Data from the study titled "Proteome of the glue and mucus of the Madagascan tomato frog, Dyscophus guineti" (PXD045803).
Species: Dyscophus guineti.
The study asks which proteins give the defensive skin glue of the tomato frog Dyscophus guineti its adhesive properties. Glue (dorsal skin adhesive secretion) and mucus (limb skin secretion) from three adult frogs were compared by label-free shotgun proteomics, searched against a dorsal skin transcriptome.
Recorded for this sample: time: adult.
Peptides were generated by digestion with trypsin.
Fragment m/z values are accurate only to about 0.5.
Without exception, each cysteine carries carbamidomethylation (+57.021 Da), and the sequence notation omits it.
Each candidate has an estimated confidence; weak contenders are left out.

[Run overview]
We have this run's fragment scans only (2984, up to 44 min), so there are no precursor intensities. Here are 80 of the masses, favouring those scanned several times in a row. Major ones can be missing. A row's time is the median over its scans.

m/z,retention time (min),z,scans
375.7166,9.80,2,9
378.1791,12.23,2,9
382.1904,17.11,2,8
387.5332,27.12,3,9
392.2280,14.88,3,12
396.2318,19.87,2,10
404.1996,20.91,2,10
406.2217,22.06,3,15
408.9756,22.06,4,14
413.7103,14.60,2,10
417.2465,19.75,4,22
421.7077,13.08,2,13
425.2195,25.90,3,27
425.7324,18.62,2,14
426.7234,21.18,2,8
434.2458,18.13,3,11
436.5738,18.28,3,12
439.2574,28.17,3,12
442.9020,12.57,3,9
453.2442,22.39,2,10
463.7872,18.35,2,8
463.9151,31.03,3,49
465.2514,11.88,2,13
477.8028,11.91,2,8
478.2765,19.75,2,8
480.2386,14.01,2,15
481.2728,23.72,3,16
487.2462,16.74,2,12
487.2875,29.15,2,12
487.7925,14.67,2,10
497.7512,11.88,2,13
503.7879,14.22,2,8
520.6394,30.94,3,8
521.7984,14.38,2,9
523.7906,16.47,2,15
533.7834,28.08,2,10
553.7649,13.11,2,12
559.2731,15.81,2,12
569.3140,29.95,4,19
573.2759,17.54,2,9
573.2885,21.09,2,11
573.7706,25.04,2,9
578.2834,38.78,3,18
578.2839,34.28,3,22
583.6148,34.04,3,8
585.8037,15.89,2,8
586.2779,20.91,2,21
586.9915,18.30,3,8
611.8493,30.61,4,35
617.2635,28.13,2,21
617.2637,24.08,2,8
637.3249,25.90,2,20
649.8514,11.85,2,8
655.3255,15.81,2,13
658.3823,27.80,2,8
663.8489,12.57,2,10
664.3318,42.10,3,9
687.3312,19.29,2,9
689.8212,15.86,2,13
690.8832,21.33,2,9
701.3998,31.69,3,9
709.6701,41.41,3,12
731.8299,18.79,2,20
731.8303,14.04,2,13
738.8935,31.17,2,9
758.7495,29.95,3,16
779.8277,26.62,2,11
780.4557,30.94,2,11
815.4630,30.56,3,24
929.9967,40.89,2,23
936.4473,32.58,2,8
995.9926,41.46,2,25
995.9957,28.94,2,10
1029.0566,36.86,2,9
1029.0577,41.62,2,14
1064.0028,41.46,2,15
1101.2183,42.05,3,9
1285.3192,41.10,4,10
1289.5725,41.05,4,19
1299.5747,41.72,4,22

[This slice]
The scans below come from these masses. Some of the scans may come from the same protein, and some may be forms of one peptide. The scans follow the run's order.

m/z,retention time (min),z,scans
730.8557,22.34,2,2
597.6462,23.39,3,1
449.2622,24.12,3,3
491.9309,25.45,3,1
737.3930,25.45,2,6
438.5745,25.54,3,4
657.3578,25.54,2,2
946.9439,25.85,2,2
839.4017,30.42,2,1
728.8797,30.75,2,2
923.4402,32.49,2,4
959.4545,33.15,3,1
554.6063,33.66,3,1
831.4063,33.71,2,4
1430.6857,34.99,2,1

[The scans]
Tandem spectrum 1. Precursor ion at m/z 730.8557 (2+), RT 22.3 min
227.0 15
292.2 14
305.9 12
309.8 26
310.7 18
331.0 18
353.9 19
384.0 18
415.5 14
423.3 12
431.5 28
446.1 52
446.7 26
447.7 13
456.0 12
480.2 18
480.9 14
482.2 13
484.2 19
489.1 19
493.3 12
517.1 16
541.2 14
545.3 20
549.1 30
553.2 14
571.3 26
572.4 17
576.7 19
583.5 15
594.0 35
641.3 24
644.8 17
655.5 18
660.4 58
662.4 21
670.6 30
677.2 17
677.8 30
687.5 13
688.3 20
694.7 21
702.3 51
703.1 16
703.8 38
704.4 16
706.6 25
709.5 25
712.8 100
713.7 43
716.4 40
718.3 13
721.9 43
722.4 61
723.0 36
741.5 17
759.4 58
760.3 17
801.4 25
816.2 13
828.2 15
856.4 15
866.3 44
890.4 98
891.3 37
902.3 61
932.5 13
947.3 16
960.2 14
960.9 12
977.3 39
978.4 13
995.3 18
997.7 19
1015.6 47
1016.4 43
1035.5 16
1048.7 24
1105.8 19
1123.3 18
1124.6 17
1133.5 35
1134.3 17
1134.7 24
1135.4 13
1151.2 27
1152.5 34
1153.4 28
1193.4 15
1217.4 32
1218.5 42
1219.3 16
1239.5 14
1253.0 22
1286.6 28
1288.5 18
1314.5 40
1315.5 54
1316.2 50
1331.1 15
Matches:
* SRSDITVMSSSYK (confident)
Fragment ions: b8+ at 890.4; y8+ at 902.3; b7+ at 759.4; b6+ at 660.4; b4+ at 446.1; y6+ at 702.3; y9+ at 1015.6; parent-H2O++ at 721.9; b12+ at 1314.5; b9+ at 977.3; b8+ M+1 at 891.3; b11-H2O+ at 1133.5; y11+ at 1217.4; y5+ at 571.3; y7+ at 801.4; y4+ at 484.2; b7+ M+1 at 760.3; b11-H2O+ M+1 at 1134.3; y6+ M+1 at 703.1; b2-NH3+ at 227.0; b5-H2O+ at 541.2; y5-H2O+ at 553.2; b9+ M+1 at 978.4; y12++ at 687.5

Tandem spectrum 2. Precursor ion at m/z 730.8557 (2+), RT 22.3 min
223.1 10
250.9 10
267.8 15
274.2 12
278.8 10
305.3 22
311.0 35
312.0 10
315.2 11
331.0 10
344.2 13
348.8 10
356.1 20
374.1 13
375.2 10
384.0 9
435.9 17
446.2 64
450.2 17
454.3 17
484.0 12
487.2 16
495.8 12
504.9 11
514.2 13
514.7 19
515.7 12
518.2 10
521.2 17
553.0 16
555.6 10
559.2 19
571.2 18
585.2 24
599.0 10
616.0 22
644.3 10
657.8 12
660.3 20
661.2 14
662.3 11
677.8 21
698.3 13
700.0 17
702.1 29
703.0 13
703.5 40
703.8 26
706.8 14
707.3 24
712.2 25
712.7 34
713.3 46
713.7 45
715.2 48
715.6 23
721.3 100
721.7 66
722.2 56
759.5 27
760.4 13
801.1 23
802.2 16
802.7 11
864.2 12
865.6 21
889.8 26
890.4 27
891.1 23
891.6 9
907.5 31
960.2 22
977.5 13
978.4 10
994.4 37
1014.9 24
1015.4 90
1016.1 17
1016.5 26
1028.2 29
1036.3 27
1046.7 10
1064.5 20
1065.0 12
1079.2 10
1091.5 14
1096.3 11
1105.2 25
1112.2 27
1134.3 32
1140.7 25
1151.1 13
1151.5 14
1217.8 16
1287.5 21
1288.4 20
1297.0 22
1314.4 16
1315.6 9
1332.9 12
Same precursor as scan 1 and at about the same time. Recurring here: that scan's b6+, b7+, b8+, b9+, b12+, y5+, y6+ and y9+.
Matches:
* SRSDITVMSSSYK (confident)
Fragment ions: y9+ at 1015.4; parent-H2O++ at 721.7; b4+ at 446.2; y6+ at 702.1; b7+ at 759.5; b8+ at 890.4; b10+ at 1064.5; b6+ at 660.3; b5+ at 559.2; y5+ at 571.2; b12+ at 1314.4; b11+ at 1151.5; b9+ at 977.5; y6+ M+1 at 703.0; b7+ M+1 at 760.4; b3+ at 331.0; b9+ M+1 at 978.4; b12+ M+1 at 1315.6

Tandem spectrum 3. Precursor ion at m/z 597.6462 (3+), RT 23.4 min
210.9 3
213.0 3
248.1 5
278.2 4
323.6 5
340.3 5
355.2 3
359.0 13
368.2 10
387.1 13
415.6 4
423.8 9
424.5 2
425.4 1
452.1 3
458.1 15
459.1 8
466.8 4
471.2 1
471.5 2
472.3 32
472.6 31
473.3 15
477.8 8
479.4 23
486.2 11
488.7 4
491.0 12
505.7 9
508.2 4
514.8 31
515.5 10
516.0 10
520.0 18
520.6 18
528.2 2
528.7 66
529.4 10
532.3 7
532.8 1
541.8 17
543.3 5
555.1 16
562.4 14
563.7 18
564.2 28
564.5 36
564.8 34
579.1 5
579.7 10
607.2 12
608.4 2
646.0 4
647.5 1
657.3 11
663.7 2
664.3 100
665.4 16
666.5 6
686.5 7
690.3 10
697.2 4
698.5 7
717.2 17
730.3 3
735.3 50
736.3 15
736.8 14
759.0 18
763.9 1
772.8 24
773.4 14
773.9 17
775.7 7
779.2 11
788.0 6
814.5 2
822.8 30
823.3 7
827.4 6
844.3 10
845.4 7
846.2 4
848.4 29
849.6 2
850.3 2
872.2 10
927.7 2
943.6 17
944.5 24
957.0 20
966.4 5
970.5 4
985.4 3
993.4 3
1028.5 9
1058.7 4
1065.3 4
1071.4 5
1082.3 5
Matches:
* VM(ox)SSRPVAVIAGQTCAK (confident)
Fragment ions: y6+ at 664.3; b10++ at 528.7; y7+ at 735.3; b11++ at 564.5; b9++ at 472.3; b16++ at 822.8; y8+ at 848.4; y4+ at 479.4; b10-H2O++ at 520.0; b9+ at 943.6; y6+ M+1 at 665.4; y7+ M+1 at 736.3; b7+ at 773.4; y5+ at 607.2; b13++ or b6-NH3+ at 657.3; y7++ at 368.2; b8+ at 844.3; y8+ M+1 at 849.6

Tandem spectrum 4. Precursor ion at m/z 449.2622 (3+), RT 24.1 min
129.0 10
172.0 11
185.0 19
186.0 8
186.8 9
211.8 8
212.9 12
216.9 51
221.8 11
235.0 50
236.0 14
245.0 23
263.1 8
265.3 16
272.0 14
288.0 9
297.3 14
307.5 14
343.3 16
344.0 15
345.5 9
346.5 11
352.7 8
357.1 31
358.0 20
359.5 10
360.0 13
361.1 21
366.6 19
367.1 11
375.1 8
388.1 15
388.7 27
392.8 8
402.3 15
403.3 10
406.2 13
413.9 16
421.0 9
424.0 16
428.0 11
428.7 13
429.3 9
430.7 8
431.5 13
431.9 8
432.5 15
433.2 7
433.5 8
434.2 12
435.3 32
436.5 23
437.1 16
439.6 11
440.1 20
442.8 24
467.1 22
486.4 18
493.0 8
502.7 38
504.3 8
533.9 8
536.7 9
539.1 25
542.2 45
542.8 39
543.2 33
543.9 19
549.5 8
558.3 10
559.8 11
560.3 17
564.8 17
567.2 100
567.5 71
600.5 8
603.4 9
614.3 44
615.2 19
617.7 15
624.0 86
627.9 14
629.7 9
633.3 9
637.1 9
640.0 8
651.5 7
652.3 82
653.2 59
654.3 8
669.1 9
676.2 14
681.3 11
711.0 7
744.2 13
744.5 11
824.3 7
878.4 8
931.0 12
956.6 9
Matches:
* VYKIVEAGEPLK (confident)
Fragment ions: y11++ at 624.0; a2+ at 235.0; y10++ at 542.2; y6+ at 614.3; y3+ at 357.1; b2-H2O+ at 245.0; b6++ at 366.6; y6+ M+1 at 615.2; b7++ at 402.3; y6++ at 307.5; y1-H2O+ at 129.0; b5+ at 603.4; b2+ at 263.1; b4+ at 504.3; b8++ at 430.7; b11++ at 600.5; y8-H2O+ at 824.3

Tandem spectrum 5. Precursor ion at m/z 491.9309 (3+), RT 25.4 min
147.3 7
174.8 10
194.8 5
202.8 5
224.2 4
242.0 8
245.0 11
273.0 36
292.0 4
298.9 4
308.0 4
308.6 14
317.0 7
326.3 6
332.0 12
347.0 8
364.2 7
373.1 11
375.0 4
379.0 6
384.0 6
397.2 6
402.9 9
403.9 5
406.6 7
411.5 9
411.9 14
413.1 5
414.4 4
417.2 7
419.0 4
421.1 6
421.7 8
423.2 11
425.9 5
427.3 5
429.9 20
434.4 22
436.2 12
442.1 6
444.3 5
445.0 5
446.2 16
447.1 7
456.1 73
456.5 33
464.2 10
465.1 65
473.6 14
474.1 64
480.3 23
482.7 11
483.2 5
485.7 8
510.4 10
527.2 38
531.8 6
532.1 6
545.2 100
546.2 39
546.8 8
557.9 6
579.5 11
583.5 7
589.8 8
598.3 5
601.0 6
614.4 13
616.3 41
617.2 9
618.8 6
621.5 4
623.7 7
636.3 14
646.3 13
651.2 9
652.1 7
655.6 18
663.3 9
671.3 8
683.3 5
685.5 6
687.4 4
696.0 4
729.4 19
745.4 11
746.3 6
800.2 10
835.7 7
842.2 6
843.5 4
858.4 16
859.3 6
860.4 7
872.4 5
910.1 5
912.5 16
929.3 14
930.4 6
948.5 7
Matches:
* QVSVISDEAPTTVK (confident)
Fragment ions: y5+ at 545.2; b9-H2O++ at 456.1; b9++ at 465.1; y9++ at 474.1; y6+ at 616.3; y5+ M+1 at 546.2; b5+ at 527.2; y5++ at 273.0; b8++ at 429.9; b7+ at 729.4; b8+ at 858.4; b9+ at 929.3; y6++ at 308.6; b6+ at 614.4; y7++ at 373.1; y7+ at 745.4; y6+ M+1 at 617.2; y8+ at 860.4; y7+ M+1 at 746.3; b8+ M+1 at 859.3; y6-H2O+ at 598.3

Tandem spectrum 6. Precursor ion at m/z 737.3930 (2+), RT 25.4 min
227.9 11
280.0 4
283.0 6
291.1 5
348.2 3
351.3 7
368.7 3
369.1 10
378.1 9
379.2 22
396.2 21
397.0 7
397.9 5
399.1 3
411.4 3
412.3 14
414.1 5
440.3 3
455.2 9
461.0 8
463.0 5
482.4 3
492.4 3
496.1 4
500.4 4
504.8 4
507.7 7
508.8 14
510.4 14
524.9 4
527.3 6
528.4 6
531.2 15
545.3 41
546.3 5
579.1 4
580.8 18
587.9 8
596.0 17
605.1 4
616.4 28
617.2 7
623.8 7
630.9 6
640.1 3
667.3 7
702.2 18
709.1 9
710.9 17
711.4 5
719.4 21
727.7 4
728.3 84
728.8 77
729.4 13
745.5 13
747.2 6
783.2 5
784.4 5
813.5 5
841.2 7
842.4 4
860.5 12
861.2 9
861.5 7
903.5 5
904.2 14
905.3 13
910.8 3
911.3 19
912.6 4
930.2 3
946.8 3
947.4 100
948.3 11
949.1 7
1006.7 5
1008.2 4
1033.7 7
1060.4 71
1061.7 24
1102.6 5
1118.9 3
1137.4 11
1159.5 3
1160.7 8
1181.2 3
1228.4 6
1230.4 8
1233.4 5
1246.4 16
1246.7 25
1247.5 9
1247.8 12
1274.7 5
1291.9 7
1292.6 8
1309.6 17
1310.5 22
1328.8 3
Same neutral mass as scan 5, in a different charge state and at about the same time. Shared peaks include that scan's y5+, y6+, y7+ and y8+.
Matches:
* QVSVISDEAPTTVK (confident)
Fragment ions: y9+ at 947.4; parent-H2O++ at 728.3; y10+ at 1060.4; y5+ at 545.3; y6+ at 616.4; y12+ at 1246.7; b13-NH3+ at 1310.5; b4-H2O+ at 396.2; b9-H2O+ at 911.3; b13-H2O+ at 1309.6; b5-NH3+ at 510.4; y7+ at 745.5; y8+ at 860.5; y9+ M+1 at 948.3; b2+ at 227.9; y5+ M+1 at 546.3; b7-H2O+ at 711.4; b4+ at 414.1; y11+ at 1159.5

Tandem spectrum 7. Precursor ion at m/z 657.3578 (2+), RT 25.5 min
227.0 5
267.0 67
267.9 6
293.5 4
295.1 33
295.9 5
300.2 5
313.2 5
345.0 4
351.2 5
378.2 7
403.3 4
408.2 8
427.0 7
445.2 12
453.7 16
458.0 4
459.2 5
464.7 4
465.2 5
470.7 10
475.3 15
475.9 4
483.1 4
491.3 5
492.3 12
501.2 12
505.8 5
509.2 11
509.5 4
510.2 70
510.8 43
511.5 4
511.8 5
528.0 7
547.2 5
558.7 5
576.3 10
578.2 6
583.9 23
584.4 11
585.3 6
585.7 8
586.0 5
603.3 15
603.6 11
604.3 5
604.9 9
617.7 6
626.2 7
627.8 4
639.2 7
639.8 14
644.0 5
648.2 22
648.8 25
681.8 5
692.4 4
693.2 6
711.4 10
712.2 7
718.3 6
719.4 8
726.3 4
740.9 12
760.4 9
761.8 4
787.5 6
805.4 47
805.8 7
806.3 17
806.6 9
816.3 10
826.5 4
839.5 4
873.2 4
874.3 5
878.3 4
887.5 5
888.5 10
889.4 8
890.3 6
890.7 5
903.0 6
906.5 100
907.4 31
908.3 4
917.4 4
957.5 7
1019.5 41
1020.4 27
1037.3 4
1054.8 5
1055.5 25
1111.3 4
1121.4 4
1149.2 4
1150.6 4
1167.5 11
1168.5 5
Matches:
* FFITSDKTNLK (confident)
Fragment ions: y8+ at 906.5; y9++ at 510.2; a2+ at 267.0; y7+ at 805.4; y9+ at 1019.5; b2+ at 295.1; y8+ M+1 at 907.4; y9+ M+1 at 1020.4; y10++ at 583.9; parent-H2O++ at 648.2; y8++ at 453.7; y4+ at 475.3; y5+ at 603.3; b10+ at 1167.5; b4+ at 509.2; b6+ at 711.4; b8++ at 470.7; y8-H2O+ at 888.5; b3+ at 408.2; y6+ at 718.3; b6-H2O+ at 693.2; b5-H2O+ at 578.2; b4-H2O+ at 491.3; b10+ M+1 at 1168.5; b7+ at 839.5; b10-NH3+ at 1150.6

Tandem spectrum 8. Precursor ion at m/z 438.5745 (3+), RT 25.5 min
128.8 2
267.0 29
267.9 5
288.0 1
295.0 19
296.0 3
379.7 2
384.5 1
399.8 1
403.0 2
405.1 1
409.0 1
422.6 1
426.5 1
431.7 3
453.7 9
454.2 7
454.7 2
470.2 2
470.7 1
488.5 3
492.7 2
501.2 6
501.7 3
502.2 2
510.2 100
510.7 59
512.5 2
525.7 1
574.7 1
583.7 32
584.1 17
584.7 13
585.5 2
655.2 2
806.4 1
The same neutral mass as scan 7, in a different charge state and at about the same time. Recurring here: scan 7's b2+, y8++, y9++ and y10++.
Matches:
* FFITSDKTNLK (confident)
Fragment ions: y9++ at 510.2; y10++ at 583.7; a2+ at 267.0; b2+ at 295.0; y8++ at 453.7; y9-H2O++ at 501.2; y7++ at 403.0

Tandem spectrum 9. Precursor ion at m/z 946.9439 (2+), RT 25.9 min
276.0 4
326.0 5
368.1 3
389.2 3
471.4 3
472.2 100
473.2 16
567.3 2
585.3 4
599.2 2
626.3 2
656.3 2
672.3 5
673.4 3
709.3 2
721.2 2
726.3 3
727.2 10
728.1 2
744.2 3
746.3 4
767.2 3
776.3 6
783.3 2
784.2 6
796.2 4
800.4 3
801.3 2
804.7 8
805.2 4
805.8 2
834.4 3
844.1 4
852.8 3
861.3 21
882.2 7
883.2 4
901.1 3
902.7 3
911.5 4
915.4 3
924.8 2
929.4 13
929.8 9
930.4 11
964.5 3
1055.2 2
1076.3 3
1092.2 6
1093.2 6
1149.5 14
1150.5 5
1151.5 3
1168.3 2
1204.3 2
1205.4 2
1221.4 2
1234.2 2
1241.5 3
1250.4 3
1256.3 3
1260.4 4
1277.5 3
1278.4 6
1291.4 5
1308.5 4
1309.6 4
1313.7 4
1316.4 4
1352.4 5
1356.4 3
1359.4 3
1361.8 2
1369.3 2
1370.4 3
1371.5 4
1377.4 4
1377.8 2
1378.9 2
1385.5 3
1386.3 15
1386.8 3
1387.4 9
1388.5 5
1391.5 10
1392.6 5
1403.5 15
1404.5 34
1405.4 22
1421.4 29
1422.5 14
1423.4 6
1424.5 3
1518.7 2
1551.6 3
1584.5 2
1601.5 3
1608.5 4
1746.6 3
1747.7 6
Matches:
* GNIGCNQGYEQSIPVEK (confident)
Fragment ions: y4+ at 472.2; b13-NH3+ at 1404.5; b13+ at 1421.4; b13-NH3+ M+1 at 1405.4; y15++ at 861.3; y4+ M+1 at 473.2; b13-H2O+ at 1403.5; b13+ M+1 at 1422.5; y10+ at 1149.5; y8+ at 929.4; b7-NH3+ at 727.2; y12+ at 1391.5; y14++ at 804.7; b10+ at 1093.2; b8-NH3+ at 784.2; b12-NH3+ at 1291.4; y6+ at 672.3; y12+ M+1 at 1392.6; y10+ M+1 at 1150.5; y8-H2O+ at 911.5; y14+ at 1608.5; y5+ at 585.3; y2+ at 276.0; b12+ at 1308.5; y11-NH3+ at 1260.4; b10-NH3+ at 1076.3; y11+ at 1277.5; b16+ at 1746.6; y13+ at 1551.6; b7+ at 744.2; y7+ at 800.4; y5-H2O+ at 567.3; b11+ at 1221.4; b14+ at 1518.7; b6-NH3+ at 599.2; b11-NH3+ at 1204.3; b7-NH3+ M+1 at 728.1

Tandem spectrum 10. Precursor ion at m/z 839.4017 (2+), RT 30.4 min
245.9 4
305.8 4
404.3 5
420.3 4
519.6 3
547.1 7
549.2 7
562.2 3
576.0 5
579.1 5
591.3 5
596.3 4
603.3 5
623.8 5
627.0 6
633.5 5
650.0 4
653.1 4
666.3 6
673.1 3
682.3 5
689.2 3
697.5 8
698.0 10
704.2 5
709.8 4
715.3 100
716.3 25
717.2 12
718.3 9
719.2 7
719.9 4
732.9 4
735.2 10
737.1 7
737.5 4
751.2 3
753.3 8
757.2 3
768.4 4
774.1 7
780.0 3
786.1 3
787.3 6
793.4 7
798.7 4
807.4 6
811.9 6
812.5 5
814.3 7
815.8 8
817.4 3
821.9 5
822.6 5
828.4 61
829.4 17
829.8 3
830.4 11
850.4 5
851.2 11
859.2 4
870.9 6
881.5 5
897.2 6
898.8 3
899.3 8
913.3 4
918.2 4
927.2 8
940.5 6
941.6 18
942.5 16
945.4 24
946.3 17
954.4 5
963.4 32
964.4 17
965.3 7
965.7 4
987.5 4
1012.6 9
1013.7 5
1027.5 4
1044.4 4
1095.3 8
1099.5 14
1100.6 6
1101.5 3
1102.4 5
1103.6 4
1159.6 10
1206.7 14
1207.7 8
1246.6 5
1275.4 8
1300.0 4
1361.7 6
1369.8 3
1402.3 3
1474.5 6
Matches:
* GDSGDM(ox)SAILPVDSLGK (confident)
Fragment ions: y7+ at 715.3; y8+ at 828.4; b10+ at 963.4; y7+ M+1 at 716.3; b10-H2O+ at 945.4; y9+ at 941.6; b10+ M+1 at 964.4; b10-H2O+ M+1 at 946.3; y8+ M+1 at 829.4; y11+ at 1099.5; b12+ at 1159.6; y10+ at 1012.6; b8+ at 737.1; y11+ M+1 at 1100.6; b7+ at 666.3; y10+ M+1 at 1013.7; b6+ at 579.1; b9+ at 850.4

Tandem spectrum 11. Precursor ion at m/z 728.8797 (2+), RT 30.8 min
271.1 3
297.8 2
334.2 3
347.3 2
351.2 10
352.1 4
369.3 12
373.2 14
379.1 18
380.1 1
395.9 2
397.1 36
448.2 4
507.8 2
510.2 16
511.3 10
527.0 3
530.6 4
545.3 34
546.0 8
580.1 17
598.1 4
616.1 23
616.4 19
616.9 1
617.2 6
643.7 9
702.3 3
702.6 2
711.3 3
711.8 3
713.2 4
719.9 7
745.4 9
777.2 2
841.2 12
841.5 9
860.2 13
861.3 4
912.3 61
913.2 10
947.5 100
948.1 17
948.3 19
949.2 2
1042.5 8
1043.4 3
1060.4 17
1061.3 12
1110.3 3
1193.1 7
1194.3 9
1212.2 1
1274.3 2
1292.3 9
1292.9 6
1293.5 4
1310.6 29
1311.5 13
Compared with scan 5, this peptide measures about 17.03 Da lighter. The peaks in common include that scan's y5+, y6+, y7+, y7++ and y8+. Moved by the same mass: scan 5's b5+ to 510.2, b8+ to 841.2, b9+ to 912.3.
Matches:
* (pyro)-QVSVISDEAPTTVK (confident)
Fragment ions: y9+ at 947.5; b9+ at 912.3; b4+ at 397.1; y5+ at 545.3; b13+ at 1310.6; y6+ at 616.1; b4-H2O+ at 379.1; b6-NH3+ or y11++ at 580.1; y10+ at 1060.4; b5+ at 510.2; y7++ at 373.2; b13+ M+1 at 1311.5; y8+ at 860.2; y10+ M+1 at 1061.3; b8+ at 841.2; a4+ at 369.3; b9+ M+1 at 913.2; y7+ at 745.4; y10-H2O+ at 1042.5; parent-H2O++ at 719.9; y4+ at 448.2; y8+ M+1 at 861.3; b11+ at 1110.3; y3+ at 347.3

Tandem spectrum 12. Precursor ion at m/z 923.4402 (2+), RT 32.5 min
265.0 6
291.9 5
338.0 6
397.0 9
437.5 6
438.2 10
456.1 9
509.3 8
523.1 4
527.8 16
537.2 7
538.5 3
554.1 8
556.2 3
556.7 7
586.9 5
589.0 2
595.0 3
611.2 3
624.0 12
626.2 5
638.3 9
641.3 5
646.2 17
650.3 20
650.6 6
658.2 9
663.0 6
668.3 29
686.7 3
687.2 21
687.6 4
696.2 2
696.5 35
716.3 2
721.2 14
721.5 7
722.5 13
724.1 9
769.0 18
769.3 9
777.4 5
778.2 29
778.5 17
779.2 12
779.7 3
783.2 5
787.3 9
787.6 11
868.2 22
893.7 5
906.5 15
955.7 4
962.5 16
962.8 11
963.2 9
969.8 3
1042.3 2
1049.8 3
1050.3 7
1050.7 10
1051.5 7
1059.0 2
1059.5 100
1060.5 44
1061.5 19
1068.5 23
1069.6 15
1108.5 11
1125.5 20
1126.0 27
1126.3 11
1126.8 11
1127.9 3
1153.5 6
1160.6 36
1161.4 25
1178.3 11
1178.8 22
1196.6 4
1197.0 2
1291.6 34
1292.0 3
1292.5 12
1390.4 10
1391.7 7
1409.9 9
Matches:
* EYYVMTPALGAPDQYK (confident)
Fragment ions: y10+ at 1059.5; y10+ M+1 at 1060.5; y11+ at 1160.6; y12+ at 1291.6; b5-H2O+ at 668.3; y11+ M+1 at 1161.4; b9+ at 1068.5; y5+ at 650.3; b10+ at 1125.5; y12++ at 646.2; y9+ at 962.5; b9+ M+1 at 1069.6; b3-H2O+ or y3+ at 438.2; b3+ at 456.1; b6+ at 787.3; b6-H2O+ at 769.3; b4-H2O+ at 537.2; y6+ at 721.5; a2+ at 265.0; y14++ at 777.4; b11+ at 1196.6

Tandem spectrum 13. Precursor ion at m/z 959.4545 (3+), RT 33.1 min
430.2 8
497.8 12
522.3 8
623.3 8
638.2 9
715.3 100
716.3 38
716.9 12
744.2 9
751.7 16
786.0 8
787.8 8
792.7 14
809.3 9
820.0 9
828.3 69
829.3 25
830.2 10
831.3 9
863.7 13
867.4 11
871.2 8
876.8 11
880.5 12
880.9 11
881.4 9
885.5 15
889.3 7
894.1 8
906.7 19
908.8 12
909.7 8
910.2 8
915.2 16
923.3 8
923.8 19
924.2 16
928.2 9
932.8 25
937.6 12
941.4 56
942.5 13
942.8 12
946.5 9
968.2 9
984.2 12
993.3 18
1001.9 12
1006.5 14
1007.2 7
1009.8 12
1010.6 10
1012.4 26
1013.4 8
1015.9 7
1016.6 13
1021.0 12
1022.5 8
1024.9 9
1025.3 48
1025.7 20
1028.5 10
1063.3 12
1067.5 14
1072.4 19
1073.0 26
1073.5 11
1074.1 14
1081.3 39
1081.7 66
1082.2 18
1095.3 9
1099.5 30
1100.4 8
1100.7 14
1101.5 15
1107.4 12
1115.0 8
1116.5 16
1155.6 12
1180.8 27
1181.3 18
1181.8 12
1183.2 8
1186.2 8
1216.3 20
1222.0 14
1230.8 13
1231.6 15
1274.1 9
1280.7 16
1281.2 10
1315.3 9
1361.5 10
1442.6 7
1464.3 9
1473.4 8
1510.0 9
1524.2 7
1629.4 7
Compared with scan 10, this peptide measures about 1198.55 Da heavier. The peaks in common include that scan's y7+, y8+, y9+, y10+ and y11+.
Matches:
* SDITVMSSSYKGDSGDM(ox)SAILPVDSLGK (tentative)
* SDITVM(ox)SSSYKGDSGDMSAILPVDSLGK (tentative)
Fragment ions under the best match: y7+ at 715.3; y8+ at 828.3; b21++ at 1081.7; y9+ at 941.4; b20++ at 1025.3; y7+ M+1 at 716.3; y11+ at 1099.5; y10+ at 1012.4; y8+ M+1 at 829.3; b18++ at 932.8; b21-H2O++ or y21++ at 1072.4; b18-H2O++ at 923.8; b11-H2O+ or y23++ at 1181.3; y9+ M+1 at 942.5; y13+ at 1361.5; y25++ at 1281.2; y20++ at 1028.5; y22+++ or y15-H2O++ at 744.2; y23+++ at 787.8; y11+ M+1 at 1100.4; y10+ M+1 at 1013.4; b17++ at 889.3; b20-H2O++ at 1015.9

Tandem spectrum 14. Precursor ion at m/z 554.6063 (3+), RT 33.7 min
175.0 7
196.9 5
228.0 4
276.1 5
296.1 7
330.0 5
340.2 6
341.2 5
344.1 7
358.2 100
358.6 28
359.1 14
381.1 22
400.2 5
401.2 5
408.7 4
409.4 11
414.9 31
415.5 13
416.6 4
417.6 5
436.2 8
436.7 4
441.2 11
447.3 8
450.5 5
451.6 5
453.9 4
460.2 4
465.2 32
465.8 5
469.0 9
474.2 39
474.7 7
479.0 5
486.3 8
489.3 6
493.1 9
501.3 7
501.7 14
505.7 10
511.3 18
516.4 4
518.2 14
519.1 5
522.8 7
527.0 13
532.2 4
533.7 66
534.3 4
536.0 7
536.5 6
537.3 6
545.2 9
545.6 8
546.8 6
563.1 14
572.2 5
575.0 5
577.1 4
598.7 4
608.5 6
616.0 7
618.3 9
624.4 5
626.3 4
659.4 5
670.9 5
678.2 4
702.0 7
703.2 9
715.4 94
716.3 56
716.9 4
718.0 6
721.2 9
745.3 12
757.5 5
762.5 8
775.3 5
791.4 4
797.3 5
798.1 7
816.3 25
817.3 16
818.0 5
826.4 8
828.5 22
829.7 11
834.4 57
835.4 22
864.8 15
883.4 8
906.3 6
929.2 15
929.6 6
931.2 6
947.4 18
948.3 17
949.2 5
Compared with scan 10, this peptide measures about 15.99 Da lighter. The peaks in common include that scan's y7+ and y8+. Moved by the same mass: scan 10's b6+ to 563.1, b8+ to 721.2, b9+ to 834.4, b10+ to 947.4.
Matches:
* GDSGDMSAILPVDSLGK (confident)
Fragment ions: y7++ at 358.2; y7+ at 715.4; b9+ at 834.4; y7+ M+1 at 716.3; b10++ at 474.2; b10-H2O++ at 465.2; y8++ at 414.9; b9-H2O+ at 816.3; b9+ M+1 at 835.4; y8+ at 828.5; b10+ at 947.4; b9-H2O+ M+1 at 817.3; b6+ at 563.1; y15++ at 745.3; y8+ M+1 at 829.7; y6+ at 618.3; b8+ at 721.2; b8-H2O+ at 703.2; b6-H2O+ at 545.2

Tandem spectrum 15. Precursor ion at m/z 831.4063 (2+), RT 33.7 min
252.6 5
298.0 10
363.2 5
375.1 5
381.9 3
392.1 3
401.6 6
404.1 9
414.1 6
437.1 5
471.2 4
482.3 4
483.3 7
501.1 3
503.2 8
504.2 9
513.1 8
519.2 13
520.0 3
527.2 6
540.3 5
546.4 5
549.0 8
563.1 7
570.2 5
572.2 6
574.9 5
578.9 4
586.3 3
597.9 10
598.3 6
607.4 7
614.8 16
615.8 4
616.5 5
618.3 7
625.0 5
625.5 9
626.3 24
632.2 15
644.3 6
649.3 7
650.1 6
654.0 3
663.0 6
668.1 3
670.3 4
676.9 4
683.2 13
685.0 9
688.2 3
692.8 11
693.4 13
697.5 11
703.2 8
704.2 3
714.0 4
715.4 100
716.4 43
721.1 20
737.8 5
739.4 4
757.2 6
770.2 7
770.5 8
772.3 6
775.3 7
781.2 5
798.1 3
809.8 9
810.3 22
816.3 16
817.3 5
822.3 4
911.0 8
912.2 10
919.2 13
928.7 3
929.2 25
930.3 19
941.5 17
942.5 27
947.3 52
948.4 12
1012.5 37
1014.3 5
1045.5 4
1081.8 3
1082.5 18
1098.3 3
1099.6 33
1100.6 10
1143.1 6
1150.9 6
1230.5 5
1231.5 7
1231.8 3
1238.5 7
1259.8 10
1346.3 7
Same neutral mass as scan 14, in a different charge state and at about the same time. Shared peaks include that scan's b6+, b8+, b10+, y6+ and y7+.
Matches:
* GDSGDMSAILPVDSLGK (confident)
Fragment ions: y7+ at 715.4; b10+ at 947.3; y7+ M+1 at 716.4; y10+ at 1012.5; y11+ at 1099.6; b10-H2O+ at 929.2; y8-H2O+ at 810.3; b8+ at 721.1; b10-H2O+ M+1 at 930.3; y11-NH3+ at 1082.5; y9+ at 941.5; b9-H2O+ at 816.3; b7-H2O+ at 632.2; y5+ at 519.2; b10+ M+1 at 948.4; y14-H2O++ at 692.8; y11+ M+1 at 1100.6; y4+ or a5+ at 404.1; b8-H2O+ at 703.2; b6+ at 563.1; y6+ at 618.3; b5-H2O+ at 414.1; b7+ at 650.1; b9-H2O+ M+1 at 817.3; y9++ at 471.2; b8-H2O+ M+1 at 704.2; y5+ M+1 at 520.0

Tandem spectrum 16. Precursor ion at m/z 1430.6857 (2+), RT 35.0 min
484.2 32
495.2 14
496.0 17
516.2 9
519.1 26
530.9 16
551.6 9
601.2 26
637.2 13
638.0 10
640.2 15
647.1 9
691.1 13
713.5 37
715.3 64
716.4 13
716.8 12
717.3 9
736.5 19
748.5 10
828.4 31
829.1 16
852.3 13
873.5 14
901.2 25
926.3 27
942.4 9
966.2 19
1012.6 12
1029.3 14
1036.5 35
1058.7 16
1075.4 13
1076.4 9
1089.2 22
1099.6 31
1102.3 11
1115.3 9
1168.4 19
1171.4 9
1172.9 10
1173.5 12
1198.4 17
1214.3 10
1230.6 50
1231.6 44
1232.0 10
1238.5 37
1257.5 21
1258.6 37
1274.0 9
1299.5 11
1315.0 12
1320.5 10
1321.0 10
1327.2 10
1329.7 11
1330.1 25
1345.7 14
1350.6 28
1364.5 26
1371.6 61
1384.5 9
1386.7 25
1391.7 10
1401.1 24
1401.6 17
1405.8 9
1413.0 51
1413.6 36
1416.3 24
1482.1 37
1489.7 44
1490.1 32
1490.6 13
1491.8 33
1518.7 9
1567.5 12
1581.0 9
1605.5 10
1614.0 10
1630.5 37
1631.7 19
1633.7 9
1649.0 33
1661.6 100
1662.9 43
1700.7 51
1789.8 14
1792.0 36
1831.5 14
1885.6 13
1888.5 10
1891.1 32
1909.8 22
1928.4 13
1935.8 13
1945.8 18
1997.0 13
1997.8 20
Compared with scan 15, the neutral mass is about 1198.56 Da heavier. Shared peaks include scan 15's y5+, y7+, y10+ and y11+.
Matches:
* SDITVMSSSYKGDSGDMSAILPVDSLGK (confident)
Fragment ions: y17+ at 1661.6; y7+ at 715.3; b13+ at 1371.6; y12+ at 1230.6; y15+ at 1489.7; y12+ M+1 at 1231.6; b12-H2O+ at 1238.5; b16+ at 1630.5; y11+ at 1099.6; y8+ at 828.4; y5+ at 519.1; y6-NH3+ at 601.2; y13+ at 1345.7; y18+ at 1789.8; y7+ M+1 at 716.4; y10+ at 1012.6; y26++ at 1329.7; b5+ at 516.2; b6+ at 647.1

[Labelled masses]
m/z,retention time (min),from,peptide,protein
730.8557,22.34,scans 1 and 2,SRSDITVMSSSYK,PRIT domain-containing protein (A0AAU7BBB6)
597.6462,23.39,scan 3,VM(ox)SSRPVAVIAGQTCAK,PRIT domain-containing protein (A0AAU7BBB6)
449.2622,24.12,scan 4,VYKIVEAGEPLK,PRIT domain-containing protein (A0AAU7BBB6)
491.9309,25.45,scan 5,QVSVISDEAPTTVK,PRIT domain-containing protein (A0AAU7BBB6)
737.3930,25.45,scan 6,QVSVISDEAPTTVK,PRIT domain-containing protein (A0AAU7BBB6)
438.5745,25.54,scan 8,FFITSDKTNLK,PRIT domain-containing protein (A0AAU7BBB6)
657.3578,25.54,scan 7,FFITSDKTNLK,PRIT domain-containing protein (A0AAU7BBB6)
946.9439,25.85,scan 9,GNIGCNQGYEQSIPVEK,PRIT domain-containing protein (A0AAU7BBB6)
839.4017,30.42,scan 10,GDSGDM(ox)SAILPVDSLGK,PRIT domain-containing protein (A0AAU7BBB6)
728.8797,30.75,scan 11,(pyro)-QVSVISDEAPTTVK,PRIT domain-containing protein (A0AAU7BBB6)
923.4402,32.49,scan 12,EYYVMTPALGAPDQYK,PRIT domain-containing protein (A0AAU7BBB6)
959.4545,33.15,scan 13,SDITVMSSSYKGDSGDM(ox)SAILPVDSLGK (site uncertain),PRIT domain-containing protein (A0AAU7BBB6)
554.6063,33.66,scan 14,GDSGDMSAILPVDSLGK,PRIT domain-containing protein (A0AAU7BBB6)
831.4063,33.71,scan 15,GDSGDMSAILPVDSLGK,PRIT domain-containing protein (A0AAU7BBB6)
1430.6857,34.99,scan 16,SDITVMSSSYKGDSGDMSAILPVDSLGK,PRIT domain-containing protein (A0AAU7BBB6)

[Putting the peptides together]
- Scans 1, 2, 3, 4, 5, 6, 7, 8, 9, 10, 11, 12, 13, 14, 15 and 16: 9 peptides of PRIT domain-containing protein (A0AAU7BBB6, Dyscophus guineti). These scans cover residues 2036-2046, 2074-2133, 2176-2209 and 2247-2258 of its 3243 residues.